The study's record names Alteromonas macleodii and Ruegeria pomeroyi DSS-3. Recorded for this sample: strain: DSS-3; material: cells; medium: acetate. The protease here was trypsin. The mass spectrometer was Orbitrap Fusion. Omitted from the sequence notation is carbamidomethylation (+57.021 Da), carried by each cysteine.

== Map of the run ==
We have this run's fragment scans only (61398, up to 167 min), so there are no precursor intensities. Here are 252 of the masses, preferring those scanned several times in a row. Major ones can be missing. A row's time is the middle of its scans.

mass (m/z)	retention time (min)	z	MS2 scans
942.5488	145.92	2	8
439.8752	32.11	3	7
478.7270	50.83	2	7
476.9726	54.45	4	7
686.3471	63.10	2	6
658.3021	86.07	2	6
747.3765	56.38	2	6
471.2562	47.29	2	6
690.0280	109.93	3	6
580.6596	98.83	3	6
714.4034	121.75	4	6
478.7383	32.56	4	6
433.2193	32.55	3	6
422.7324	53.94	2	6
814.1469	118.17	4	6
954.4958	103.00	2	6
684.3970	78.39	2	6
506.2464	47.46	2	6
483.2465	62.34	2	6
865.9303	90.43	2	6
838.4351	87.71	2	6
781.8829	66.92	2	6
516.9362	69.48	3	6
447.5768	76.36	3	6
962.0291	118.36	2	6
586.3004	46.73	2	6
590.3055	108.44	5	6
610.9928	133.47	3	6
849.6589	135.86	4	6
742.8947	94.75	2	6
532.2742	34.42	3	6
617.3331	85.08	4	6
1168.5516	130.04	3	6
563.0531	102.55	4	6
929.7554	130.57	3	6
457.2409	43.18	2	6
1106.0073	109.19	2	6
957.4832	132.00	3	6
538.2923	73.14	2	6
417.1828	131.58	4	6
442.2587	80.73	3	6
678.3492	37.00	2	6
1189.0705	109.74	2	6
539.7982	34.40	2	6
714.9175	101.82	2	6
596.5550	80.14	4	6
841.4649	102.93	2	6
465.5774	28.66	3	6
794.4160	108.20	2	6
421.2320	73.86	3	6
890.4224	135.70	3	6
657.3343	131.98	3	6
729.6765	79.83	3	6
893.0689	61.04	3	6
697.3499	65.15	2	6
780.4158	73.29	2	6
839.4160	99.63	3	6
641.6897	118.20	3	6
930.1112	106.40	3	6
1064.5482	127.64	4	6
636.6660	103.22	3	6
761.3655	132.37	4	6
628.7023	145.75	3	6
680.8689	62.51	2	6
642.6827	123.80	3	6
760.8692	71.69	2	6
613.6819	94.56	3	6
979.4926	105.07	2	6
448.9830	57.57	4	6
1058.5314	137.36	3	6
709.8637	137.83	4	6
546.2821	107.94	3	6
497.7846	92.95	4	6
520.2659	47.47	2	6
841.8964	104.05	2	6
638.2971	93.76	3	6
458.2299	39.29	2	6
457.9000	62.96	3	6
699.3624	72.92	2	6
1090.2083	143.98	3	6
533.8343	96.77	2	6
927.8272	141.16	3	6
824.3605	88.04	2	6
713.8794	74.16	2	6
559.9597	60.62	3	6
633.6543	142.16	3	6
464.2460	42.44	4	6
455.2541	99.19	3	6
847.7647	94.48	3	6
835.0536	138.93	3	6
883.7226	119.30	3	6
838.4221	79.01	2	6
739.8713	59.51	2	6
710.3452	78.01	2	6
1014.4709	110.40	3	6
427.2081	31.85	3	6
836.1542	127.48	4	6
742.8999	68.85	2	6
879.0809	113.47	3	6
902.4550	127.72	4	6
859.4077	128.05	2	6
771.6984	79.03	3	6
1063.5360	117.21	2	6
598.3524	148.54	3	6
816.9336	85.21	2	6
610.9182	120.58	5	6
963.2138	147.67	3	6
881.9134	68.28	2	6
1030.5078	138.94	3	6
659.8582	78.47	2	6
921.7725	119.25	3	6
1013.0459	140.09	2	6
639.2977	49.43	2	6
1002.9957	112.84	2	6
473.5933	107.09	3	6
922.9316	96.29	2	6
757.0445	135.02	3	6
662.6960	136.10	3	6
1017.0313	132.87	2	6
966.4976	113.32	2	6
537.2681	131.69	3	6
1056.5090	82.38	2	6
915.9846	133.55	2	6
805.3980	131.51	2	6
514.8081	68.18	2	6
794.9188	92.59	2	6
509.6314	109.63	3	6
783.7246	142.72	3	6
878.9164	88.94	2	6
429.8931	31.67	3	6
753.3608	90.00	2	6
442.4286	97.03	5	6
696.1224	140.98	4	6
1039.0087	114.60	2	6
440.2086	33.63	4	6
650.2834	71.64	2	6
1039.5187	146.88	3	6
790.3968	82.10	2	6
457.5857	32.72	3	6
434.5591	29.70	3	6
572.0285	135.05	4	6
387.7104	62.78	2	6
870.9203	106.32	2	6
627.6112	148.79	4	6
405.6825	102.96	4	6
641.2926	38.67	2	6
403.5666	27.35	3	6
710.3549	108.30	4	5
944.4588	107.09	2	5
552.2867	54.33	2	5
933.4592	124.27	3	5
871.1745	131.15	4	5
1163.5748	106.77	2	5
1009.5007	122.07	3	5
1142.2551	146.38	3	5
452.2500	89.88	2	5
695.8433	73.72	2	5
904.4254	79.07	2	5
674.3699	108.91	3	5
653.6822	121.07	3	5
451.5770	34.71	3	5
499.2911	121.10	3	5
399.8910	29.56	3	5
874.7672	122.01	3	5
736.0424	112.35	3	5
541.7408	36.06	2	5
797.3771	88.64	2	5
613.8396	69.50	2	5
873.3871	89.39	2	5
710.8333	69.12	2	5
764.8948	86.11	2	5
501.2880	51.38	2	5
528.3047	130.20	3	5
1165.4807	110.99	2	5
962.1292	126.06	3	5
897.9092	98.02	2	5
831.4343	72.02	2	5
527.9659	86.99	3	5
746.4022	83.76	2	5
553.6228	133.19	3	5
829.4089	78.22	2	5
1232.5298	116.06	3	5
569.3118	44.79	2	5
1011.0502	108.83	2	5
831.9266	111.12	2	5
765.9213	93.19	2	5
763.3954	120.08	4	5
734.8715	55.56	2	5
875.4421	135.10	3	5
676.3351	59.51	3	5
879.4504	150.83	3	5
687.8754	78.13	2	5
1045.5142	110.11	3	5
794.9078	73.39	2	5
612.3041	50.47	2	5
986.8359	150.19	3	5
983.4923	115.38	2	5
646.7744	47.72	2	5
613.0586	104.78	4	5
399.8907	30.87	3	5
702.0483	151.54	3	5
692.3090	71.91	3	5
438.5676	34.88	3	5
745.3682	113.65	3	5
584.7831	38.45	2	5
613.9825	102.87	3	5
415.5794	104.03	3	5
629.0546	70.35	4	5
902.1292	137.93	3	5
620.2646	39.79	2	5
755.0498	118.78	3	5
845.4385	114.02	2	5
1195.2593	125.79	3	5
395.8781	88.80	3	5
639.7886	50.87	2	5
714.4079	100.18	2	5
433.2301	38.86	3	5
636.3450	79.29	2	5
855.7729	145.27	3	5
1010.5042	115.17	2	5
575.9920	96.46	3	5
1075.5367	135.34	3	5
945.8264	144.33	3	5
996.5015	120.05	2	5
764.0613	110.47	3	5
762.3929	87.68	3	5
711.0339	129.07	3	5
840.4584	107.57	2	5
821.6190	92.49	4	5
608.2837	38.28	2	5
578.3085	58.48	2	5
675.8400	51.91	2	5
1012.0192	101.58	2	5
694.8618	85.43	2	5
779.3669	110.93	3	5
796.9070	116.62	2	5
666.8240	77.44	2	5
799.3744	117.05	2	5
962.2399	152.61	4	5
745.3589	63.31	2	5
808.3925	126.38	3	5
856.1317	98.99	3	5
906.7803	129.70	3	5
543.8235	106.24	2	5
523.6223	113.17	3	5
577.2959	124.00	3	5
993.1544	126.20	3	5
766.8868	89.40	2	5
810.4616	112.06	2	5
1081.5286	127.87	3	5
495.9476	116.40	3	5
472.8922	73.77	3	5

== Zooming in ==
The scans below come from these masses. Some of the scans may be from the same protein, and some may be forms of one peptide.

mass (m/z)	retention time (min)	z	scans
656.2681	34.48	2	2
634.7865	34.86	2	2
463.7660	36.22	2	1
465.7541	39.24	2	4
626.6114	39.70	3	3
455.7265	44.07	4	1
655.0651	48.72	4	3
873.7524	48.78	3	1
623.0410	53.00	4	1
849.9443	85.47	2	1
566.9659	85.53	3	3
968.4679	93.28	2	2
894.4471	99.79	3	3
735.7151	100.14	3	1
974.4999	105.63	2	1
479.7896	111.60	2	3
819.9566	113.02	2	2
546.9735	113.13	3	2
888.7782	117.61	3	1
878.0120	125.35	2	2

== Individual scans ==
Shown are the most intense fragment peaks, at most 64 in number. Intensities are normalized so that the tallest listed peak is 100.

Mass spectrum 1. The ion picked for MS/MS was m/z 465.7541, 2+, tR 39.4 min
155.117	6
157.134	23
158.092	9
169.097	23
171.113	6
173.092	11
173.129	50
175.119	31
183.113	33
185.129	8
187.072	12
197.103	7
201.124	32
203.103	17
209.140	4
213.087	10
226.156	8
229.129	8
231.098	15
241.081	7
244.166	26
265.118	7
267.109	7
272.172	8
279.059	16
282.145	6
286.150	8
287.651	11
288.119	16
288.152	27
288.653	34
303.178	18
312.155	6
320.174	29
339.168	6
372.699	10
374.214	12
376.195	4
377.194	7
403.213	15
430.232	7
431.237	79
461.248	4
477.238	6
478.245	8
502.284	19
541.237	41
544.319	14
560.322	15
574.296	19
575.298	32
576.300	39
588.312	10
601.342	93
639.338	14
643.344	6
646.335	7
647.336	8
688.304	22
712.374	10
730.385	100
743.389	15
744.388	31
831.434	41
Candidate peptides:
1. VTEGLGAGAR (prob. 99%)
Ions assigned:
155.117	6	?
157.134	23	?
158.092	9	y1-NH3
169.097	23	?
171.113	6	int GL
173.092	11	?
173.129	50	a2
175.119	31	y1
183.113	33	b2-H2O
185.129	8	?
187.072	12	int EG
197.103	7	?
201.124	32	b2
203.103	17	int TE-CO
209.140	4	?
213.087	10	int TE-H2O
226.156	8	?
229.129	8	y2-NH3
231.098	15	int TE
241.081	7	?
244.166	26	?
265.118	7	?
267.109	7	?
272.172	8	?
279.059	16	?
282.145	6	?
286.150	8	y3-NH3
287.651	11	?
288.119	16	int TEG
288.152	27	?
288.653	34	?
303.178	18	y3
312.155	6	b3-H2O
320.174	29	?
339.168	6	?
372.699	10	?
374.214	12	y4
376.195	4	?
377.194	7	?
403.213	15	?
430.232	7	?
431.237	79	y5
461.248	4	?
477.238	6	?
478.245	8	?
502.284	19	?
541.237	41	?
544.319	14	y6
560.322	15	?
574.296	19	?
575.298	32	?
576.300	39	?
588.312	10	?
601.342	93	y7
639.338	14	?
643.344	6	?
646.335	7	?
647.336	8	?
688.304	22	?
712.374	10	y8-H2O
730.385	100	y8
743.389	15	?
744.388	31	?
831.434	41	y9

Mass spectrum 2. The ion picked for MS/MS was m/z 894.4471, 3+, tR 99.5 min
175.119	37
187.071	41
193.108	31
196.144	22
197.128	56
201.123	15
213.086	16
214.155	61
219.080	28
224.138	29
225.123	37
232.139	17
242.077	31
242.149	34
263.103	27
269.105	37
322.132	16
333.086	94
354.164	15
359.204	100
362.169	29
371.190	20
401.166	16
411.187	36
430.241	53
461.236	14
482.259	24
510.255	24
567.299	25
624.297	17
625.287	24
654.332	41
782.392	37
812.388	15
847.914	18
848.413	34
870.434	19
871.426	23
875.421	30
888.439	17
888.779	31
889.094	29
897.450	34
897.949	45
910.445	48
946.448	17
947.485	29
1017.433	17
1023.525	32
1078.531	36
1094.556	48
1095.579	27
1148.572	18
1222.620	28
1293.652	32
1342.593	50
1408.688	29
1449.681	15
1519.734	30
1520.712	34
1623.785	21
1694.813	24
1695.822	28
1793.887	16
Candidate peptides:
1. QLEGVDFVVANTDAQALQQSHAPSR (prob. 99%)
Ions assigned:
175.119	37	y1
187.071	41	int EG
193.108	31	?
196.144	22	?
197.128	56	?
201.123	15	?
213.086	16	?
214.155	61	a2
219.080	28	?
224.138	29	b2-H2O
225.123	37	b2-NH3
232.139	17	?
242.077	31	?
242.149	34	b2
263.103	27	int DF
269.105	37	?
322.132	16	?
333.086	94	?
354.164	15	b3-NH3
359.204	100	y3
362.169	29	int VDF
371.190	20	b3
401.166	16	int EGVD
411.187	36	b4-NH3
430.241	53	y4
461.236	14	int VDFV
482.259	24	?
510.255	24	b5-NH3
567.299	25	y5
624.297	17	b6-H2O
625.287	24	b6-NH3
654.332	41	y6
782.392	37	y7
812.388	15	y15 2+
847.914	18	y16 2+
848.413	34	y16 2+ isotope
870.434	19	b8-H2O
871.426	23	b8-NH3
875.421	30	?
888.439	17	b8
888.779	31	precursor-NH3 3+
889.094	29	?
897.450	34	y17 2+
897.949	45	y17 2+ isotope
910.445	48	y8
946.448	17	?
947.485	29	?
1017.433	17	?
1023.525	32	y9
1078.531	36	?
1094.556	48	y10
1095.579	27	?
1148.572	18	?
1222.620	28	y11
1293.652	32	y12
1342.593	50	?
1408.688	29	y13
1449.681	15	?
1519.734	30	?
1520.712	34	?
1623.785	21	y15
1694.813	24	y16
1695.822	28	y16 isotope
1793.887	16	y17

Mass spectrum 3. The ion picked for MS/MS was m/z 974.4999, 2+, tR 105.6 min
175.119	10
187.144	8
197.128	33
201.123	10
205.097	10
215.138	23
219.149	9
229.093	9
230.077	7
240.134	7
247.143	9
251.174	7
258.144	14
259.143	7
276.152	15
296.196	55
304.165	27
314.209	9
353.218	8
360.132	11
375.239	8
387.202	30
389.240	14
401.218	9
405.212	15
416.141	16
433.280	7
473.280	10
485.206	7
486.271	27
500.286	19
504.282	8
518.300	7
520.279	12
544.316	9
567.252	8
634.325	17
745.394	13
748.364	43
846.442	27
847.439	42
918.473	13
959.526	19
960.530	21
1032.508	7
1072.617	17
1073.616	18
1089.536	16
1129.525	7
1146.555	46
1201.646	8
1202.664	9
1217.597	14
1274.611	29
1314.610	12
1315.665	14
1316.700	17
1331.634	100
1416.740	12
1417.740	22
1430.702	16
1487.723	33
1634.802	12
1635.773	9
Candidate peptides:
1. ITVFGVGGAGGNAVNNMIEK (prob. 99%)
Ions assigned:
175.119	10	?
187.144	8	a2
197.128	33	b2-H2O
201.123	10	int TV
205.097	10	int FG
215.138	23	b2
219.149	9	int VF-CO
229.093	9	int NN
230.077	7	?
240.134	7	?
247.143	9	int VF
251.174	7	?
258.144	14	y2-H2O
259.143	7	?
276.152	15	y2
296.196	55	b3-H2O
304.165	27	int VFG
314.209	9	b3
353.218	8	?
360.132	11	int NNM
375.239	8	?
387.202	30	?
389.240	14	y3
401.218	9	?
405.212	15	int TVFG
416.141	16	?
433.280	7	?
473.280	10	?
485.206	7	?
486.271	27	?
500.286	19	b5-H2O
504.282	8	?
518.300	7	b5
520.279	12	y4
544.316	9	?
567.252	8	?
634.325	17	y5
745.394	13	?
748.364	43	y6
846.442	27	?
847.439	42	y7
918.473	13	y8
959.526	19	?
960.530	21	?
1032.508	7	y9
1072.617	17	?
1073.616	18	?
1089.536	16	y10
1129.525	7	y11-NH3
1146.555	46	y11
1201.646	8	?
1202.664	9	?
1217.597	14	y12
1274.611	29	y13
1314.610	12	y14-NH3
1315.665	14	?
1316.700	17	?
1331.634	100	y14
1416.740	12	?
1417.740	22	?
1430.702	16	y15
1487.723	33	y16
1634.802	12	y17
1635.773	9	?
Probable co-eluting peptide: DANDLTNELLTSNAANLR, 2+, precursor 972.98. Ions: 175.12 y1; 416.14 b4; 473.28 y4; 544.32 y5; 745.39 y7; 846.44 y8; 959.53 y9; 1072.62 y10; 1201.65 y11; 1416.74 y13

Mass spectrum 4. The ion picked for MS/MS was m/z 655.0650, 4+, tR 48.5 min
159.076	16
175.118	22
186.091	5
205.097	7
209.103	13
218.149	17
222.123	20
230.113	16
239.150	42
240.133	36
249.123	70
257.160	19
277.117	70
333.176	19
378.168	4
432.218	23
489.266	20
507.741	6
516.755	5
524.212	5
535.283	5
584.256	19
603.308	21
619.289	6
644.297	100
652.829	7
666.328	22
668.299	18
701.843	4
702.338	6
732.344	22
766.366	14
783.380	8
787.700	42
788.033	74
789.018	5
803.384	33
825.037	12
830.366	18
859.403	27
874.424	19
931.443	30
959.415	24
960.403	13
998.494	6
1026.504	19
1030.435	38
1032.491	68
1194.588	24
Candidate peptides:
1. KQPVMRPSDATAPAHAEADPDQER (prob. 90%)
Ions assigned:
159.076	16	?
175.118	22	y1
186.091	5	?
205.097	7	?
209.103	13	?
218.149	17	?
222.123	20	?
230.113	16	?
239.150	42	b2-H2O
240.133	36	b2-NH3
249.123	70	?
257.160	19	b2
277.117	70	?
333.176	19	?
378.168	4	?
432.218	23	y3
489.266	20	?
507.741	6	?
516.755	5	?
524.212	5	?
535.283	5	?
584.256	19	y10 2+
603.308	21	?
619.289	6	?
644.297	100	y5
652.829	7	?
666.328	22	?
668.299	18	y12 2+
701.843	4	?
702.338	6	?
732.344	22	?
766.366	14	?
783.380	8	?
787.700	42	y22 3+
788.033	74	y22 3+ isotope
789.018	5	?
803.384	33	?
825.037	12	?
830.366	18	y7
859.403	27	?
874.424	19	?
931.443	30	?
959.415	24	y8
960.403	13	?
998.494	6	?
1026.504	19	?
1030.435	38	y9
1032.491	68	?
1194.588	24	b11-NH3
Probable co-eluting peptide: FETGAAENGVDAK, 2+, precursor 654.81. Ions: 218.15 y2; 277.12 b2; 333.18 y3; 378.17 b3; 489.27 y5; 603.31 y6; 803.38 y8; 874.42 y9; 931.44 y10; 1032.49 y11

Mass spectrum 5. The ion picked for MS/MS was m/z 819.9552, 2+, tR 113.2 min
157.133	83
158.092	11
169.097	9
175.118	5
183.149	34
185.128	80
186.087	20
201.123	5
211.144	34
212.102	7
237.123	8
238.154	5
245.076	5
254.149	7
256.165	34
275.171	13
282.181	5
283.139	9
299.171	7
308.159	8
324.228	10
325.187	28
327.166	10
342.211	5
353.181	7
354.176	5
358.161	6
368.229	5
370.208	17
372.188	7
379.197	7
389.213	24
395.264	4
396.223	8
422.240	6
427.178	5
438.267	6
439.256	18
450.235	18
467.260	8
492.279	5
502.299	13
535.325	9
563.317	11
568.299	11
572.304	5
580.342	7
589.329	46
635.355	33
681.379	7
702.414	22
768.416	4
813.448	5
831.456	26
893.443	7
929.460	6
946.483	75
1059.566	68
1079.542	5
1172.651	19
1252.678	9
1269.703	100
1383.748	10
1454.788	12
Candidate peptides:
1. AIANPLLDEISLNGAK (prob. 99%)
Ions assigned:
157.133	83	a2
158.092	11	int AN-CO
169.097	9	?
175.118	5	?
183.149	34	int PL-CO
185.128	80	b2
186.087	20	int AN
201.123	5	y2-NH3
211.144	34	int PL
212.102	7	int NP
237.123	8	?
238.154	5	b3-H2O
245.076	5	int DE
254.149	7	?
256.165	34	b3
275.171	13	y3
282.181	5	?
283.139	9	int ANP
299.171	7	int IAN
308.159	8	?
324.228	10	int PLL
325.187	28	int NPL
327.166	10	?
342.211	5	a4
353.181	7	b4-NH3
354.176	5	?
358.161	6	int LDE
368.229	5	?
370.208	17	b4
372.188	7	y4-NH3
379.197	7	?
389.213	24	y4
395.264	4	?
396.223	8	int IANP
422.240	6	?
427.178	5	?
438.267	6	int NPLL
439.256	18	int PLLD
450.235	18	b5-NH3
467.260	8	b5
492.279	5	?
502.299	13	y5
535.325	9	?
563.317	11	b6-NH3
568.299	11	int PLLDE
572.304	5	y6-NH3
580.342	7	b6
589.329	46	y6
635.355	33	y12 2+
681.379	7	int PLLDEI
702.414	22	y7
768.416	4	?
813.448	5	y8-H2O
831.456	26	y8
893.443	7	?
929.460	6	y9-NH3
946.483	75	y9
1059.566	68	y10
1079.542	5	?
1172.651	19	y11
1252.678	9	y12-NH3
1269.703	100	y12
1383.748	10	y13
1454.788	12	y14

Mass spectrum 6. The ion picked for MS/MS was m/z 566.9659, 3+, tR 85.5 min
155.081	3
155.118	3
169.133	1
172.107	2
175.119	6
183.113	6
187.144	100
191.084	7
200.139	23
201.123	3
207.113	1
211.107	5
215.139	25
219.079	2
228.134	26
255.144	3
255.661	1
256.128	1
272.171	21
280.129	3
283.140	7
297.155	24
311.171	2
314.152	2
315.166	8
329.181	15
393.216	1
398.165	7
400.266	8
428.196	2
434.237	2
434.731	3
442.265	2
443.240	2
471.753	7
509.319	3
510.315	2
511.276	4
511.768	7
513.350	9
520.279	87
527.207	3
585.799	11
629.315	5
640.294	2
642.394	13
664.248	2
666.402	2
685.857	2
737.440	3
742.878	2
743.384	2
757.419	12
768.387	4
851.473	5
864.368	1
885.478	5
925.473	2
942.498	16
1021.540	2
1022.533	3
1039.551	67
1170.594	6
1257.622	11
Candidate peptides:
1. TLNLSMPGQDELKPR (prob. 99%)
Ions assigned:
155.081	3	int PG
155.118	3	?
169.133	1	?
172.107	2	?
175.119	6	y1
183.113	6	int LS-H2O
187.144	100	a2
191.084	7	int SM-CO
200.139	23	int LN-CO
201.123	3	int LS
207.113	1	?
211.107	5	?
215.139	25	b2
219.079	2	int SM
228.134	26	int LN
255.144	3	y2-NH3
255.661	1	?
256.128	1	?
272.171	21	y2
280.129	3	?
283.140	7	int PGQ
297.155	24	int NLS-H2O
311.171	2	b3-H2O
314.152	2	?
315.166	8	int NLS
329.181	15	b3
393.216	1	?
398.165	7	int PGQD
400.266	8	y3
428.196	2	?
434.237	2	y7-H2O 2+
434.731	3	y7-NH3 2+
442.265	2	b4
443.240	2	y7 2+
471.753	7	y8 2+
509.319	3	?
510.315	2	?
511.276	4	y9-H2O 2+
511.768	7	y9-NH3 2+
513.350	9	y4
520.279	87	y9 2+
527.207	3	int PGQDE
585.799	11	y10 2+
629.315	5	y11 2+
640.294	2	int PGQDEL
642.394	13	y5
664.248	2	?
666.402	2	?
685.857	2	y12 2+
737.440	3	?
742.878	2	y13 2+
743.384	2	y13 2+ isotope
757.419	12	y6
768.387	4	?
851.473	5	?
864.368	1	?
885.478	5	y7
925.473	2	y8-NH3
942.498	16	y8
1021.540	2	y9-H2O
1022.533	3	y9-NH3
1039.551	67	y9
1170.594	6	y10
1257.622	11	y11

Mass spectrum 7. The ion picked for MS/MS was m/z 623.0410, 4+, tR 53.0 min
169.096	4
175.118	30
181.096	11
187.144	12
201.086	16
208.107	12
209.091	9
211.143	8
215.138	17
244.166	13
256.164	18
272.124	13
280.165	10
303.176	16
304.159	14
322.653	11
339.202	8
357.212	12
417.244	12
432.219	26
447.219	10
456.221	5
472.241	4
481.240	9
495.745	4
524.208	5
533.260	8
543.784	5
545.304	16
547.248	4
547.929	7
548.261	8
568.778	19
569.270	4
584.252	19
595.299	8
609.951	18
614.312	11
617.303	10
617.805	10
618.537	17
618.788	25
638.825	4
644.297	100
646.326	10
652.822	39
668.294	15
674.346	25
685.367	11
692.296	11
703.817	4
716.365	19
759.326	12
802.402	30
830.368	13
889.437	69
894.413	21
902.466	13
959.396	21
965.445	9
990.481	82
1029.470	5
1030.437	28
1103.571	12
Compared with scan 4, the neutral mass is about 128.10 Da lighter. The peaks in common include that scan's y1, y3, y5, y7, y8, y9, y10 2+ and y12 2+.
Candidate peptides:
1. QPVMRPSDATAPAHAEADPDQER (prob. 99%)
Ions assigned:
169.096	4	int AP
175.118	30	y1
181.096	11	?
187.144	12	?
201.086	16	int AE
208.107	12	b2-H2O
209.091	9	b2-NH3
211.143	8	?
215.138	17	?
244.166	13	?
256.164	18	?
272.124	13	int AEA
280.165	10	?
303.176	16	?
304.159	14	y2
322.653	11	y5 2+
339.202	8	?
357.212	12	?
417.244	12	?
432.219	26	y3
447.219	10	b8-H2O 2+
456.221	5	b4
472.241	4	?
481.240	9	?
495.745	4	?
524.208	5	?
533.260	8	b10-H2O 2+
543.784	5	?
545.304	16	?
547.248	4	y4
547.929	7	?
548.261	8	?
568.778	19	b11-H2O 2+
569.270	4	b11-NH3 2+
584.252	19	y10 2+
595.299	8	b5-NH3
609.951	18	?
614.312	11	?
617.303	10	b12-H2O 2+
617.805	10	b12-NH3 2+
618.537	17	precursor-H2O 4+
618.788	25	precursor-NH3 4+
638.825	4	?
644.297	100	y5
646.326	10	?
652.822	39	b13-H2O 2+
668.294	15	y12 2+
674.346	25	?
685.367	11	?
692.296	11	?
703.817	4	y13 2+
716.365	19	?
759.326	12	y6
802.402	30	?
830.368	13	y7
889.437	69	?
894.413	21	b8-NH3
902.466	13	?
959.396	21	y8
965.445	9	b9-NH3
990.481	82	?
1029.470	5	b20 2+
1030.437	28	y9
1103.571	12	?

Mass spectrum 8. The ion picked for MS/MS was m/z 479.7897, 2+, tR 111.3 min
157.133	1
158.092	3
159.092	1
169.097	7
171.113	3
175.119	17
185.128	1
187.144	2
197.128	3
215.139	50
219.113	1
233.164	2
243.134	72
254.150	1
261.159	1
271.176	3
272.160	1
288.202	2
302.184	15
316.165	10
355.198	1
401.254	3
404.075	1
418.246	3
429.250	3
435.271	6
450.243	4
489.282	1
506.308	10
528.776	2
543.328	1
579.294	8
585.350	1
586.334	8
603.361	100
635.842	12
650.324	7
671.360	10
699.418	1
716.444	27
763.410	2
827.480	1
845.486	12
Candidate peptides:
1. IEIPAFLR (prob. 99%)
Ions assigned:
157.133	1	?
158.092	3	y1-NH3
159.092	1	?
169.097	7	int PA
171.113	3	?
175.119	17	y1
185.128	1	?
187.144	2	?
197.128	3	?
215.139	50	a2
219.113	1	int AF
233.164	2	int FL-CO
243.134	72	b2
254.150	1	?
261.159	1	int FL
271.176	3	y2-NH3
272.160	1	?
288.202	2	y2
302.184	15	y5 2+
316.165	10	int PAF
355.198	1	?
401.254	3	?
404.075	1	?
418.246	3	y3-NH3
429.250	3	int IPAF
435.271	6	y3
450.243	4	?
489.282	1	y4-NH3
506.308	10	y4
528.776	2	?
543.328	1	?
579.294	8	?
585.350	1	?
586.334	8	y5-NH3
603.361	100	y5
635.842	12	?
650.324	7	?
671.360	10	?
699.418	1	y6-NH3
716.444	27	y6
763.410	2	?
827.480	1	y7-H2O
845.486	12	y7

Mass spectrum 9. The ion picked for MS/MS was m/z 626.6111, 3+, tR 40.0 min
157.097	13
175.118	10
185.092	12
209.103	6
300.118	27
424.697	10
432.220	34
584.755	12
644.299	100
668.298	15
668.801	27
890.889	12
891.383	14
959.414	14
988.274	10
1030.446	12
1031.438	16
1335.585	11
Relative to scan 7, this peptide measures about 611.32 Da lighter. The peaks in common include scan 7's y1, y3, y5, y8, y9 and y12 2+.
Candidate peptides:
1. PSDATAPAHAEADPDQER (prob. 99%)
Ions assigned:
157.097	13	a2
175.118	10	y1
185.092	12	b2
209.103	6	int AH
300.118	27	b3
424.697	10	b9 2+
432.220	34	y3
584.755	12	?
644.299	100	y5
668.298	15	y12 2+
668.801	27	?
890.889	12	y17 2+
891.383	14	y17 2+ isotope
959.414	14	y8
988.274	10	?
1030.446	12	y9
1031.438	16	?
1335.585	11	y12

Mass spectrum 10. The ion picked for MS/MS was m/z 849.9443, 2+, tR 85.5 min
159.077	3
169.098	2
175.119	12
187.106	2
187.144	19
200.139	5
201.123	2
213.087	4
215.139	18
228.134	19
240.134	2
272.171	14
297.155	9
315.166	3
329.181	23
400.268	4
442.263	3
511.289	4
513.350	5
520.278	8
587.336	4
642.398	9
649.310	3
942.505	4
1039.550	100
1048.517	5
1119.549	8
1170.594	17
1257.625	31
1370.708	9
The same neutral mass as scan 6, at another charge and at about the same time. Recurring here: that scan's y3, y4, y5, y8, y9, y9 2+, y10 and y11.
Candidate peptides:
1. TLNLSMPGQDELKPR (prob. 99%)
Ions assigned:
159.077	3	?
169.098	2	?
175.119	12	y1
187.106	2	?
187.144	19	a2
200.139	5	int LN-CO
201.123	2	int LS
213.087	4	?
215.139	18	b2
228.134	19	int LN
240.134	2	?
272.171	14	y2
297.155	9	int NLS-H2O
315.166	3	int NLS
329.181	23	b3
400.268	4	y3
442.263	3	b4
511.289	4	b5-H2O
513.350	5	y4
520.278	8	y9 2+
587.336	4	?
642.398	9	y5
649.310	3	?
942.505	4	y8
1039.550	100	y9
1048.517	5	?
1119.549	8	?
1170.594	17	y10
1257.625	31	y11
1370.708	9	y12

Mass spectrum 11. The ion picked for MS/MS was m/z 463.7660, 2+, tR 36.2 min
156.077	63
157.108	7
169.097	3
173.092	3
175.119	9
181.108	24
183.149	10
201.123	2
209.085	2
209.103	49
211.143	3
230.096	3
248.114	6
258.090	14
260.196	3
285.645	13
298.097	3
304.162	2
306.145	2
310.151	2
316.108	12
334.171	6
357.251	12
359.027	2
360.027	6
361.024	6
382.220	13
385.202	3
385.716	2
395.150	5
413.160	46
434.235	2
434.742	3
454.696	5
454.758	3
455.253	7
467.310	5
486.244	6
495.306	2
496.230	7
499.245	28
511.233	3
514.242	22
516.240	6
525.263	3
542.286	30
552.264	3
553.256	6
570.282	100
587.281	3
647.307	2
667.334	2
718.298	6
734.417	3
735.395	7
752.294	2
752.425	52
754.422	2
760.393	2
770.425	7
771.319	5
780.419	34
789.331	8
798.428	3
Candidate peptides:
1. RPMNAPLK (prob. 99%)
Ions assigned:
156.077	63	?
157.108	7	?
169.097	3	?
173.092	3	?
175.119	9	?
181.108	24	?
183.149	10	?
201.123	2	?
209.085	2	?
209.103	49	?
211.143	3	?
230.096	3	?
248.114	6	?
258.090	14	?
260.196	3	y2
285.645	13	b5 2+
298.097	3	?
304.162	2	?
306.145	2	?
310.151	2	?
316.108	12	?
334.171	6	b6 2+
357.251	12	y3
359.027	2	?
360.027	6	?
361.024	6	?
382.220	13	?
385.202	3	b3
385.716	2	y7 2+
395.150	5	?
413.160	46	?
434.235	2	?
434.742	3	?
454.696	5	?
454.758	3	precursor-H2O 2+
455.253	7	precursor-NH3 2+
467.310	5	?
486.244	6	?
495.306	2	?
496.230	7	?
499.245	28	b4
511.233	3	int PMNAP
514.242	22	?
516.240	6	?
525.263	3	?
542.286	30	a5
552.264	3	?
553.256	6	b5-NH3
570.282	100	b5
587.281	3	?
647.307	2	?
667.334	2	b6
718.298	6	?
734.417	3	?
735.395	7	?
752.294	2	?
752.425	52	a7
754.422	2	?
760.393	2	?
770.425	7	y7
771.319	5	?
780.419	34	b7
789.331	8	?
798.428	3	?
Probable co-eluting peptide: HATGFPCH, 2+, precursor 463.70. Ions: 156.08 y1; 209.10 b2; 310.15 b3; 316.11 y2; 413.16 y3; 514.24 b5; 718.30 y6; 771.32 b7; 789.33 y7

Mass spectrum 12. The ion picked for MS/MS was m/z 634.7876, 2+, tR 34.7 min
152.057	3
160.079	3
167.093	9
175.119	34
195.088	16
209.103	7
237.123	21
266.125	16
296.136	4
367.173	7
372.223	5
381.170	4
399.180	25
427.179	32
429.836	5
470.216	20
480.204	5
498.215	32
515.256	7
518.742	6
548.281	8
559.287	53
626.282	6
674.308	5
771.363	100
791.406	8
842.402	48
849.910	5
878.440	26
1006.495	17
Candidate peptides:
1. MTGHAPDTPADR (prob. 99%)
Ions assigned:
152.057	3	?
160.079	3	?
167.093	9	int GH-CO
175.119	34	y1
195.088	16	int GH
209.103	7	int HA
237.123	21	?
266.125	16	int GHA
296.136	4	int TGH
367.173	7	int TGHA
372.223	5	?
381.170	4	?
399.180	25	a4
427.179	32	b4
429.836	5	?
470.216	20	a5
480.204	5	b5-H2O
498.215	32	b5
515.256	7	?
518.742	6	y10 2+
548.281	8	?
559.287	53	y5
626.282	6	precursor-NH3 2+
674.308	5	y6
771.363	100	y7
791.406	8	?
842.402	48	y8
849.910	5	?
878.440	26	?
1006.495	17	?

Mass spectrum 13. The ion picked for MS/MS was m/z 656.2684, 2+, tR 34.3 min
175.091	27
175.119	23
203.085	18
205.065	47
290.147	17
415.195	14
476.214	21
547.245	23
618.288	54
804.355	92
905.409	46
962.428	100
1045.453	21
Candidate peptides:
1. AMM[Oxidation]GTGEAAGEDR (prob. 95%)
Ions assigned:
175.091	27	a2
175.119	23	y1
203.085	18	b2
205.065	47	int M[Oxidation]G
290.147	17	y2
415.195	14	?
476.214	21	y4
547.245	23	y5
618.288	54	y6
804.355	92	y8
905.409	46	y9
962.428	100	y10
1045.453	21	y11-CH4SO

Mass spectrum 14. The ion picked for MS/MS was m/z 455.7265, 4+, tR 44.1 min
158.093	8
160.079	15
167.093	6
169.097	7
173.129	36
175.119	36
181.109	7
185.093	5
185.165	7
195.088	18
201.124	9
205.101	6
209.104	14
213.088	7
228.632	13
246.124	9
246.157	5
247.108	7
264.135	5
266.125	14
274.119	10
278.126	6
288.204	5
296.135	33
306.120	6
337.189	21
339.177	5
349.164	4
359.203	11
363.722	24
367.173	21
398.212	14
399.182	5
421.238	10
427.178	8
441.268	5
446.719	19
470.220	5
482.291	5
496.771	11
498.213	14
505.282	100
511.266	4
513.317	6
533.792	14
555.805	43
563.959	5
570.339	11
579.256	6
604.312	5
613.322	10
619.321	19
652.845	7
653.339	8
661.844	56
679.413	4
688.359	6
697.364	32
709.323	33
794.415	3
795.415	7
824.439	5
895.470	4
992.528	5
Compared with scan 12, this peptide measures about 551.32 Da heavier. Recurring here: scan 12's b4, b5 and y1. Moved by the same mass, divided by the ion's charge: that scan's y10 2+ to 794.42 (y16 2+ here).
Candidate peptides:
1. MTGHAPDTPADRGPAVAR (prob. 99%)
Ions assigned:
158.093	8	y1-NH3
160.079	15	?
167.093	6	int GH-CO
169.097	7	int AP
173.129	36	?
175.119	36	y1
181.109	7	int HA-CO
185.093	5	int PD-CO
185.165	7	?
195.088	18	int GH
201.124	9	?
205.101	6	a2
209.104	14	int HA
213.088	7	int PD
228.632	13	?
246.124	9	?
246.157	5	y2
247.108	7	?
264.135	5	?
266.125	14	int GHA
274.119	10	?
278.126	6	int TGH-H2O
288.204	5	?
296.135	33	int TGH
306.120	6	?
337.189	21	y10 3+
339.177	5	?
349.164	4	?
359.203	11	?
363.722	24	y7 2+
367.173	21	int TGHA
398.212	14	?
399.182	5	a4
421.238	10	y8 2+
427.178	8	b4
441.268	5	?
446.719	19	?
470.220	5	a5
482.291	5	?
496.771	11	y10-NH3 2+
498.213	14	b5
505.282	100	y10 2+
511.266	4	?
513.317	6	y5
533.792	14	?
555.805	43	y11 2+
563.959	5	?
570.339	11	y6
579.256	6	?
604.312	5	y12-H2O 2+
613.322	10	y12 2+
619.321	19	?
652.845	7	y13-H2O 2+
653.339	8	y13-NH3 2+
661.844	56	y13 2+
679.413	4	?
688.359	6	y14-H2O 2+
697.364	32	y14 2+
709.323	33	?
794.415	3	y16 2+
795.415	7	?
824.439	5	y8-NH3
895.470	4	y9-NH3
992.528	5	y10-NH3

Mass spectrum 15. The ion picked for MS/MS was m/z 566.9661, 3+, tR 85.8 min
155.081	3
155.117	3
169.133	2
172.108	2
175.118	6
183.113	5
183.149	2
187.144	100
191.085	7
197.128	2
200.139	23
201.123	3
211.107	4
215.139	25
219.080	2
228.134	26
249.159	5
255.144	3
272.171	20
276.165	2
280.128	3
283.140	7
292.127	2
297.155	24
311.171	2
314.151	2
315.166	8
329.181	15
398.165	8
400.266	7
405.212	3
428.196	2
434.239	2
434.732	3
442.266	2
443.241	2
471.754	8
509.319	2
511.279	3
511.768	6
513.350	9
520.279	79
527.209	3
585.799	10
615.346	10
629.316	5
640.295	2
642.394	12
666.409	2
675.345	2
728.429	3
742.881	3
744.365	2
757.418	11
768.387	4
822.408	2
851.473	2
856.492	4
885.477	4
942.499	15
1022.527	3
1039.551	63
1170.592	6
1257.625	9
The same precursor as scan 6 and at about the same time. The peaks in common include that scan's y8 2+, y9, y9 2+, y10, y10 2+, y11, y11 2+ and y13 2+.
Candidate peptides:
1. TLNLSMPGQDELKPR (prob. 99%)
Ions assigned:
155.081	3	int PG
155.117	3	?
169.133	2	?
172.108	2	?
175.118	6	y1
183.113	5	int LS-H2O
183.149	2	?
187.144	100	a2
191.085	7	int SM-CO
197.128	2	b2-H2O
200.139	23	int LN-CO
201.123	3	int LS
211.107	4	?
215.139	25	b2
219.080	2	int SM
228.134	26	int LN
249.159	5	?
255.144	3	y2-NH3
272.171	20	y2
276.165	2	?
280.128	3	?
283.140	7	int PGQ
292.127	2	?
297.155	24	int NLS-H2O
311.171	2	b3-H2O
314.151	2	?
315.166	8	int NLS
329.181	15	b3
398.165	8	int PGQD
400.266	7	y3
405.212	3	?
428.196	2	?
434.239	2	y7-H2O 2+
434.732	3	y7-NH3 2+
442.266	2	b4
443.241	2	y7 2+
471.754	8	y8 2+
509.319	2	?
511.279	3	?
511.768	6	y9-NH3 2+
513.350	9	y4
520.279	79	y9 2+
527.209	3	int PGQDE
585.799	10	y10 2+
615.346	10	?
629.316	5	y11 2+
640.295	2	int PGQDEL
642.394	12	y5
666.409	2	?
675.345	2	?
728.429	3	?
742.881	3	y13 2+
744.365	2	?
757.418	11	y6
768.387	4	?
822.408	2	?
851.473	2	?
856.492	4	?
885.477	4	y7
942.499	15	y8
1022.527	3	y9-NH3
1039.551	63	y9
1170.592	6	y10
1257.625	9	y11

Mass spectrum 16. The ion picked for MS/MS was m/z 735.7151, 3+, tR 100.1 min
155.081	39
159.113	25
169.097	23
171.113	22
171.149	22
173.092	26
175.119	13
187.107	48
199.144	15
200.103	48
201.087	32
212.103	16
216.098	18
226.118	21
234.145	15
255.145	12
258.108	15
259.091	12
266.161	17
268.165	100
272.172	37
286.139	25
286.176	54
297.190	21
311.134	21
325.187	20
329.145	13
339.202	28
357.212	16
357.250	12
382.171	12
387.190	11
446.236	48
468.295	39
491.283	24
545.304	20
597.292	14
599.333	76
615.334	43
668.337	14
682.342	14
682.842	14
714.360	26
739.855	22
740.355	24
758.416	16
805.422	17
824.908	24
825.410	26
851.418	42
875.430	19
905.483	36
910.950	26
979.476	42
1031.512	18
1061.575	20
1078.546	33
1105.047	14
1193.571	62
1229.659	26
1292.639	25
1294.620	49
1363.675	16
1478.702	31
Candidate peptides:
1. VSVVATGIDAVDVQHDMPVPR (prob. 99%)
Ions assigned:
155.081	39	int AT-H2O
159.113	25	a2
169.097	23	b2-H2O
171.113	22	int VA
171.149	22	int VV-CO
173.092	26	int AT
175.119	13	y1
187.107	48	b2
199.144	15	int VV
200.103	48	?
201.087	32	?
212.103	16	?
216.098	18	?
226.118	21	?
234.145	15	?
255.145	12	y2-NH3
258.108	15	?
259.091	12	?
266.161	17	?
268.165	100	b3-H2O
272.172	37	y2
286.139	25	int GID
286.176	54	b3
297.190	21	?
311.134	21	?
325.187	20	?
329.145	13	?
339.202	28	?
357.212	16	int SVVA
357.250	12	?
382.171	12	?
387.190	11	int TGID
446.236	48	?
468.295	39	y4
491.283	24	?
545.304	20	?
597.292	14	y10 2+
599.333	76	y5
615.334	43	?
668.337	14	?
682.342	14	y12 2+
682.842	14	y12 2+ isotope
714.360	26	y6
739.855	22	y13 2+
740.355	24	y13 2+ isotope
758.416	16	?
805.422	17	?
824.908	24	y15 2+
825.410	26	y15 2+ isotope
851.418	42	y7
875.430	19	y16 2+
905.483	36	?
910.950	26	y17 2+
979.476	42	y8
1031.512	18	?
1061.575	20	?
1078.546	33	y9
1105.047	14	?
1193.571	62	y10
1229.659	26	?
1292.639	25	y11
1294.620	49	?
1363.675	16	y12
1478.702	31	y13
Probable co-eluting peptide: AGIPAGVFNVVPSSR, 2+, precursor 735.91. Ions: 339.20 b4; 446.24 y4; 545.30 y5; 758.42 y7; 905.48 y8; 1061.58 y10; 1229.66 y12

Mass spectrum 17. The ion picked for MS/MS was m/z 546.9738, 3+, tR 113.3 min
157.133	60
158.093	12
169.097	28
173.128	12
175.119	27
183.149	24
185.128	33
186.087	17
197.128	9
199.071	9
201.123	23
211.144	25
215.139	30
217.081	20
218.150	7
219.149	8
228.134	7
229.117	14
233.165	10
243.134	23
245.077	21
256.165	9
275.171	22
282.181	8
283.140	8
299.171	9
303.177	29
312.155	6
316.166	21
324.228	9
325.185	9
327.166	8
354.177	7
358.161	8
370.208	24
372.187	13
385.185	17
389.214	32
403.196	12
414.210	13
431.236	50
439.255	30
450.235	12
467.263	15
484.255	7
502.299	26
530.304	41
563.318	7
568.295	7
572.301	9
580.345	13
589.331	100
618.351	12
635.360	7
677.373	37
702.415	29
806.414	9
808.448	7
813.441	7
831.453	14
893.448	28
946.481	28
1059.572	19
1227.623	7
The same neutral mass as scan 5, at another charge and at about the same time. Shared peaks include that scan's y4, y5, y6, y7, y8, y9, y10 and y12 2+.
Candidate peptides:
1. AIANPLLDEISLNGAK (prob. 99%)
Ions assigned:
157.133	60	a2
158.093	12	int AN-CO
169.097	28	?
173.128	12	?
175.119	27	?
183.149	24	int PL-CO
185.128	33	b2
186.087	17	int AN
197.128	9	?
199.071	9	?
201.123	23	y2-NH3
211.144	25	int PL
215.139	30	?
217.081	20	int DE-CO
218.150	7	y2
219.149	8	?
228.134	7	int LN
229.117	14	int LD
233.165	10	?
243.134	23	?
245.077	21	int DE
256.165	9	b3
275.171	22	y3
282.181	8	?
283.140	8	int ANP
299.171	9	int IAN
303.177	29	?
312.155	6	?
316.166	21	?
324.228	9	int PLL
325.185	9	int NPL
327.166	8	?
354.177	7	?
358.161	8	int LDE
370.208	24	b4
372.187	13	y4-NH3
385.185	17	?
389.214	32	y4
403.196	12	?
414.210	13	?
431.236	50	?
439.255	30	int PLLD
450.235	12	b5-NH3
467.263	15	b5
484.255	7	?
502.299	26	y5
530.304	41	?
563.318	7	b6-NH3
568.295	7	int PLLDE
572.301	9	y6-NH3
580.345	13	b6
589.331	100	y6
618.351	12	?
635.360	7	y12 2+
677.373	37	?
702.415	29	y7
806.414	9	?
808.448	7	?
813.441	7	y8-H2O
831.453	14	y8
893.448	28	?
946.481	28	y9
1059.572	19	y10
1227.623	7	?
Probable co-eluting peptide: IEPAFSVSEFVQGAR, 3+, precursor 546.28. Ions: 175.12 y1; 243.13 b2; 303.18 y3; 431.24 y4; 530.30 y5; 677.37 y6; 806.41 y7; 893.45 y8

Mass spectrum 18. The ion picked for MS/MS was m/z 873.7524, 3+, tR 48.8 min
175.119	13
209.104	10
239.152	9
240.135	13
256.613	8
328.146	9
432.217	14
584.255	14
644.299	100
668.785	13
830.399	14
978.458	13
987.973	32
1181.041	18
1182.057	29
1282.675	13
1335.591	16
Candidate peptides:
1. KQPVMRPSDATAPAHAEADPDQER picked at isotope +2 (prob. 90%)
Ions assigned:
175.119	13	y1
209.104	10	int AH
239.152	9	b2-H2O
240.135	13	b2-NH3
256.613	8	?
328.146	9	?
432.217	14	y3
584.255	14	y10 2+
644.299	100	y5
668.785	13	?
830.399	14	?
978.458	13	?
987.973	32	?
1181.041	18	y22 2+
1182.057	29	?
1282.675	13	?
1335.591	16	y12

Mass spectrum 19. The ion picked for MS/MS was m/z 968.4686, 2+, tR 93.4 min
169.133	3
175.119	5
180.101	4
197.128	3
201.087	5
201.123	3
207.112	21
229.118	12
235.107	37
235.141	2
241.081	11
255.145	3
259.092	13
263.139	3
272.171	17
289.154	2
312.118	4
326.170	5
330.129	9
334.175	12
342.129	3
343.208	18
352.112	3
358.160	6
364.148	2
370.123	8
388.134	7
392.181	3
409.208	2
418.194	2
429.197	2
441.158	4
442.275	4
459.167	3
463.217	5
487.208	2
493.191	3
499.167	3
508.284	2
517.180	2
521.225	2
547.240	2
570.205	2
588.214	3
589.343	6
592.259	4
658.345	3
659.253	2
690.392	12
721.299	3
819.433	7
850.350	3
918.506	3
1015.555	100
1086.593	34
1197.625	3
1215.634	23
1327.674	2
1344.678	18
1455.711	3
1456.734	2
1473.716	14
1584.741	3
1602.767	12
Candidate peptides:
1. AYVEEEEAPVETFVAPR (prob. 99%)
Ions assigned:
169.133	3	int PV-CO
175.119	5	y1
180.101	4	?
197.128	3	int PV
201.087	5	int EA
201.123	3	int VE-CO
207.112	21	a2
229.118	12	int VE
235.107	37	b2
235.141	2	?
241.081	11	int EE-H2O
255.145	3	y2-NH3
259.092	13	int EE
263.139	3	int YV
272.171	17	y2
289.154	2	?
312.118	4	int EEA-H2O
326.170	5	int PVE
330.129	9	int EEA
334.175	12	b3
342.129	3	?
343.208	18	y3
352.112	3	?
358.160	6	int VEE
364.148	2	?
370.123	8	int EEE-H2O
388.134	7	int EEE
392.181	3	int YVE
409.208	2	?
418.194	2	?
429.197	2	?
441.158	4	?
442.275	4	y4
459.167	3	?
463.217	5	b4
487.208	2	?
493.191	3	?
499.167	3	?
508.284	2	y9 2+
517.180	2	int EEEE
521.225	2	int YVEE
547.240	2	?
570.205	2	?
588.214	3	?
589.343	6	y5
592.259	4	b5
658.345	3	?
659.253	2	?
690.392	12	y6
721.299	3	b6
819.433	7	y7
850.350	3	b7
918.506	3	y8
1015.555	100	y9
1086.593	34	y10
1197.625	3	y11-H2O
1215.634	23	y11
1327.674	2	?
1344.678	18	y12
1455.711	3	y13-H2O
1456.734	2	?
1473.716	14	y13
1584.741	3	y14-H2O
1602.767	12	y14

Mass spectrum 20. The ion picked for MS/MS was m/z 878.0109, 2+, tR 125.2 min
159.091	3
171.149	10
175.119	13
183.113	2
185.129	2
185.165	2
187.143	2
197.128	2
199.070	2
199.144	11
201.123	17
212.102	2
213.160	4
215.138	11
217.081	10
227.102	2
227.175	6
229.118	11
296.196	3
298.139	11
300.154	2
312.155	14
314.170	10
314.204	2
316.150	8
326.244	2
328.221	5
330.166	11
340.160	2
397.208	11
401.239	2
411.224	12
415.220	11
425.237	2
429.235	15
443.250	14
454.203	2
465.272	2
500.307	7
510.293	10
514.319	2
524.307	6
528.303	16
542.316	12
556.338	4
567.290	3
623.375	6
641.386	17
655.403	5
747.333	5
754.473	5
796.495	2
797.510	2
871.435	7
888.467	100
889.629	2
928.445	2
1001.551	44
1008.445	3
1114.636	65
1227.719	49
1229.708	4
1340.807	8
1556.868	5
Candidate peptides:
1. VVDTLIIIPNQNLFR (prob. 99%)
Ions assigned:
159.091	3	?
171.149	10	a2
175.119	13	y1
183.113	2	?
185.129	2	?
185.165	2	?
187.143	2	int TL-CO
197.128	2	int TL-H2O
199.070	2	int DT-H2O
199.144	11	b2
201.123	17	?
212.102	2	int PN
213.160	4	?
215.138	11	int TL
217.081	10	int DT
227.102	2	?
227.175	6	int LI
229.118	11	?
296.196	3	?
298.139	11	int VDT-H2O
300.154	2	?
312.155	14	int DTL-H2O
314.170	10	b3
314.204	2	?
316.150	8	int VDT
326.244	2	?
328.221	5	int TLI
330.166	11	int DTL
340.160	2	int PNQ
397.208	11	b4-H2O
401.239	2	?
411.224	12	?
415.220	11	b4
425.237	2	?
429.235	15	int VDTL
443.250	14	int DTLI
454.203	2	int PNQN
465.272	2	?
500.307	7	a5
510.293	10	b5-H2O
514.319	2	?
524.307	6	?
528.303	16	b5
542.316	12	?
556.338	4	?
567.290	3	int PNQNL
623.375	6	b6-H2O
641.386	17	b6
655.403	5	?
747.333	5	?
754.473	5	b7
796.495	2	?
797.510	2	?
871.435	7	y7-NH3
888.467	100	y7
889.629	2	?
928.445	2	?
1001.551	44	y8
1008.445	3	?
1114.636	65	y9
1227.719	49	y10
1229.708	4	?
1340.807	8	y11
1556.868	5	y13

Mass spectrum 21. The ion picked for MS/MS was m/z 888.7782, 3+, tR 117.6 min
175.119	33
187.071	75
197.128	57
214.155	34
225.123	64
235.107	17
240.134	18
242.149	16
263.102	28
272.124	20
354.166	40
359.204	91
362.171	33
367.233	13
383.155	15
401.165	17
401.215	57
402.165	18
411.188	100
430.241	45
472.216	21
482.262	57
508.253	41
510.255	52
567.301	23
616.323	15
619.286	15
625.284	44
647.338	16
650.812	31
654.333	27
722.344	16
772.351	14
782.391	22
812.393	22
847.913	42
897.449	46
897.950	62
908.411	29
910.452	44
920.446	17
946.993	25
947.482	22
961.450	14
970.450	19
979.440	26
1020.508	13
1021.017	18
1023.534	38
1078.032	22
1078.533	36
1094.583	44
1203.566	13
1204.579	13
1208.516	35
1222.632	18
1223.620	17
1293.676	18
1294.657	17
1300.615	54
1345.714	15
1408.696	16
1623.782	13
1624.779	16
Relative to scan 2, the neutral mass is about 17.01 Da lighter. The peaks in common include scan 2's y9, y11, y12, y13, y15, y15 2+, y16 2+ and y17 2+.
Candidate peptides:
1. [Gln->pyro-Glu]-QLEGVDFVVANTDAQALQQSHAPSR (prob. 90%)
Ions assigned:
175.119	33	y1
187.071	75	int EG
197.128	57	a2
214.155	34	int LQ-CO
225.123	64	b2
235.107	17	int DF-CO
240.134	18	?
242.149	16	int LQ
263.102	28	int DF
272.124	20	int GVD
354.166	40	b3
359.204	91	y3
362.171	33	int VDF
367.233	13	?
383.155	15	?
401.165	17	int EGVD
401.215	57	?
402.165	18	int ANTD
411.188	100	b4
430.241	45	y4
472.216	21	?
482.262	57	a5
508.253	41	?
510.255	52	b5
567.301	23	y5
616.323	15	?
619.286	15	?
625.284	44	b6
647.338	16	y12 2+
650.812	31	?
654.333	27	y6
722.344	16	?
772.351	14	b7
782.391	22	y7
812.393	22	y15 2+
847.913	42	y16 2+
897.449	46	y17 2+
897.950	62	y17 2+ isotope
908.411	29	?
910.452	44	y8
920.446	17	?
946.993	25	y18 2+
947.482	22	?
961.450	14	?
970.450	19	?
979.440	26	?
1020.508	13	y19 2+
1021.017	18	y19 2+ isotope
1023.534	38	y9
1078.032	22	y20 2+
1078.533	36	y20 2+ isotope
1094.583	44	?
1203.566	13	?
1204.579	13	?
1208.516	35	?
1222.632	18	y11
1223.620	17	?
1293.676	18	y12
1294.657	17	?
1300.615	54	?
1345.714	15	?
1408.696	16	y13
1623.782	13	y15
1624.779	16	y15 isotope

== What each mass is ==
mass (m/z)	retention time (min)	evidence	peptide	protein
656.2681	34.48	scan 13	AMM[Oxidation]GTGEAAGEDR	ftsZ
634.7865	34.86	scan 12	MTGHAPDTPADR	ftsZ
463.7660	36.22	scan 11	RPMNAPLK	ftsZ
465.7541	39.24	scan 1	VTEGLGAGAR	ftsZ
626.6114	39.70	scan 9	PSDATAPAHAEADPDQER	ftsZ
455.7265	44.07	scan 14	MTGHAPDTPADRGPAVAR	ftsZ
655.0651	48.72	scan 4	KQPVMRPSDATAPAHAEADPDQER	ftsZ
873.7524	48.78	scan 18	KQPVMRPSDATAPAHAEADPDQER picked at isotope +2	ftsZ
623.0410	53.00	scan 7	QPVMRPSDATAPAHAEADPDQER	ftsZ
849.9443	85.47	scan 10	TLNLSMPGQDELKPR	ftsZ
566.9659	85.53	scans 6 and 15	TLNLSMPGQDELKPR	ftsZ
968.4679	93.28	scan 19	AYVEEEEAPVETFVAPR	ftsZ
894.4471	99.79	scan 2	QLEGVDFVVANTDAQALQQSHAPSR	ftsZ
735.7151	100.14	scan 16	VSVVATGIDAVDVQHDMPVPR	ftsZ
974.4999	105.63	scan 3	ITVFGVGGAGGNAVNNMIEK	ftsZ
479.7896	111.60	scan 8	IEIPAFLR	ftsZ
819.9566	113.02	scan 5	AIANPLLDEISLNGAK	ftsZ
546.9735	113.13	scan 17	AIANPLLDEISLNGAK	ftsZ
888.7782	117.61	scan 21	[Gln->pyro-Glu]-QLEGVDFVVANTDAQALQQSHAPSR	ftsZ
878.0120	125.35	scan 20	VVDTLIIIPNQNLFR	ftsZ

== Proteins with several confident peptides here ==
- Scans 1, 2, 3, 4, 5, 6, 7, 8, 9, 10, 11, 12, 13, 14, 15, 16, 17, 18, 19, 20 and 21: 16 peptides of Cell division protein FtsZ (ftsZ, Q5LU54). These scans cover residues 2-61, 68-77, 160-174, 227-239, 247-262, 312-340, 421-437 and 489-538 of its 542 residues.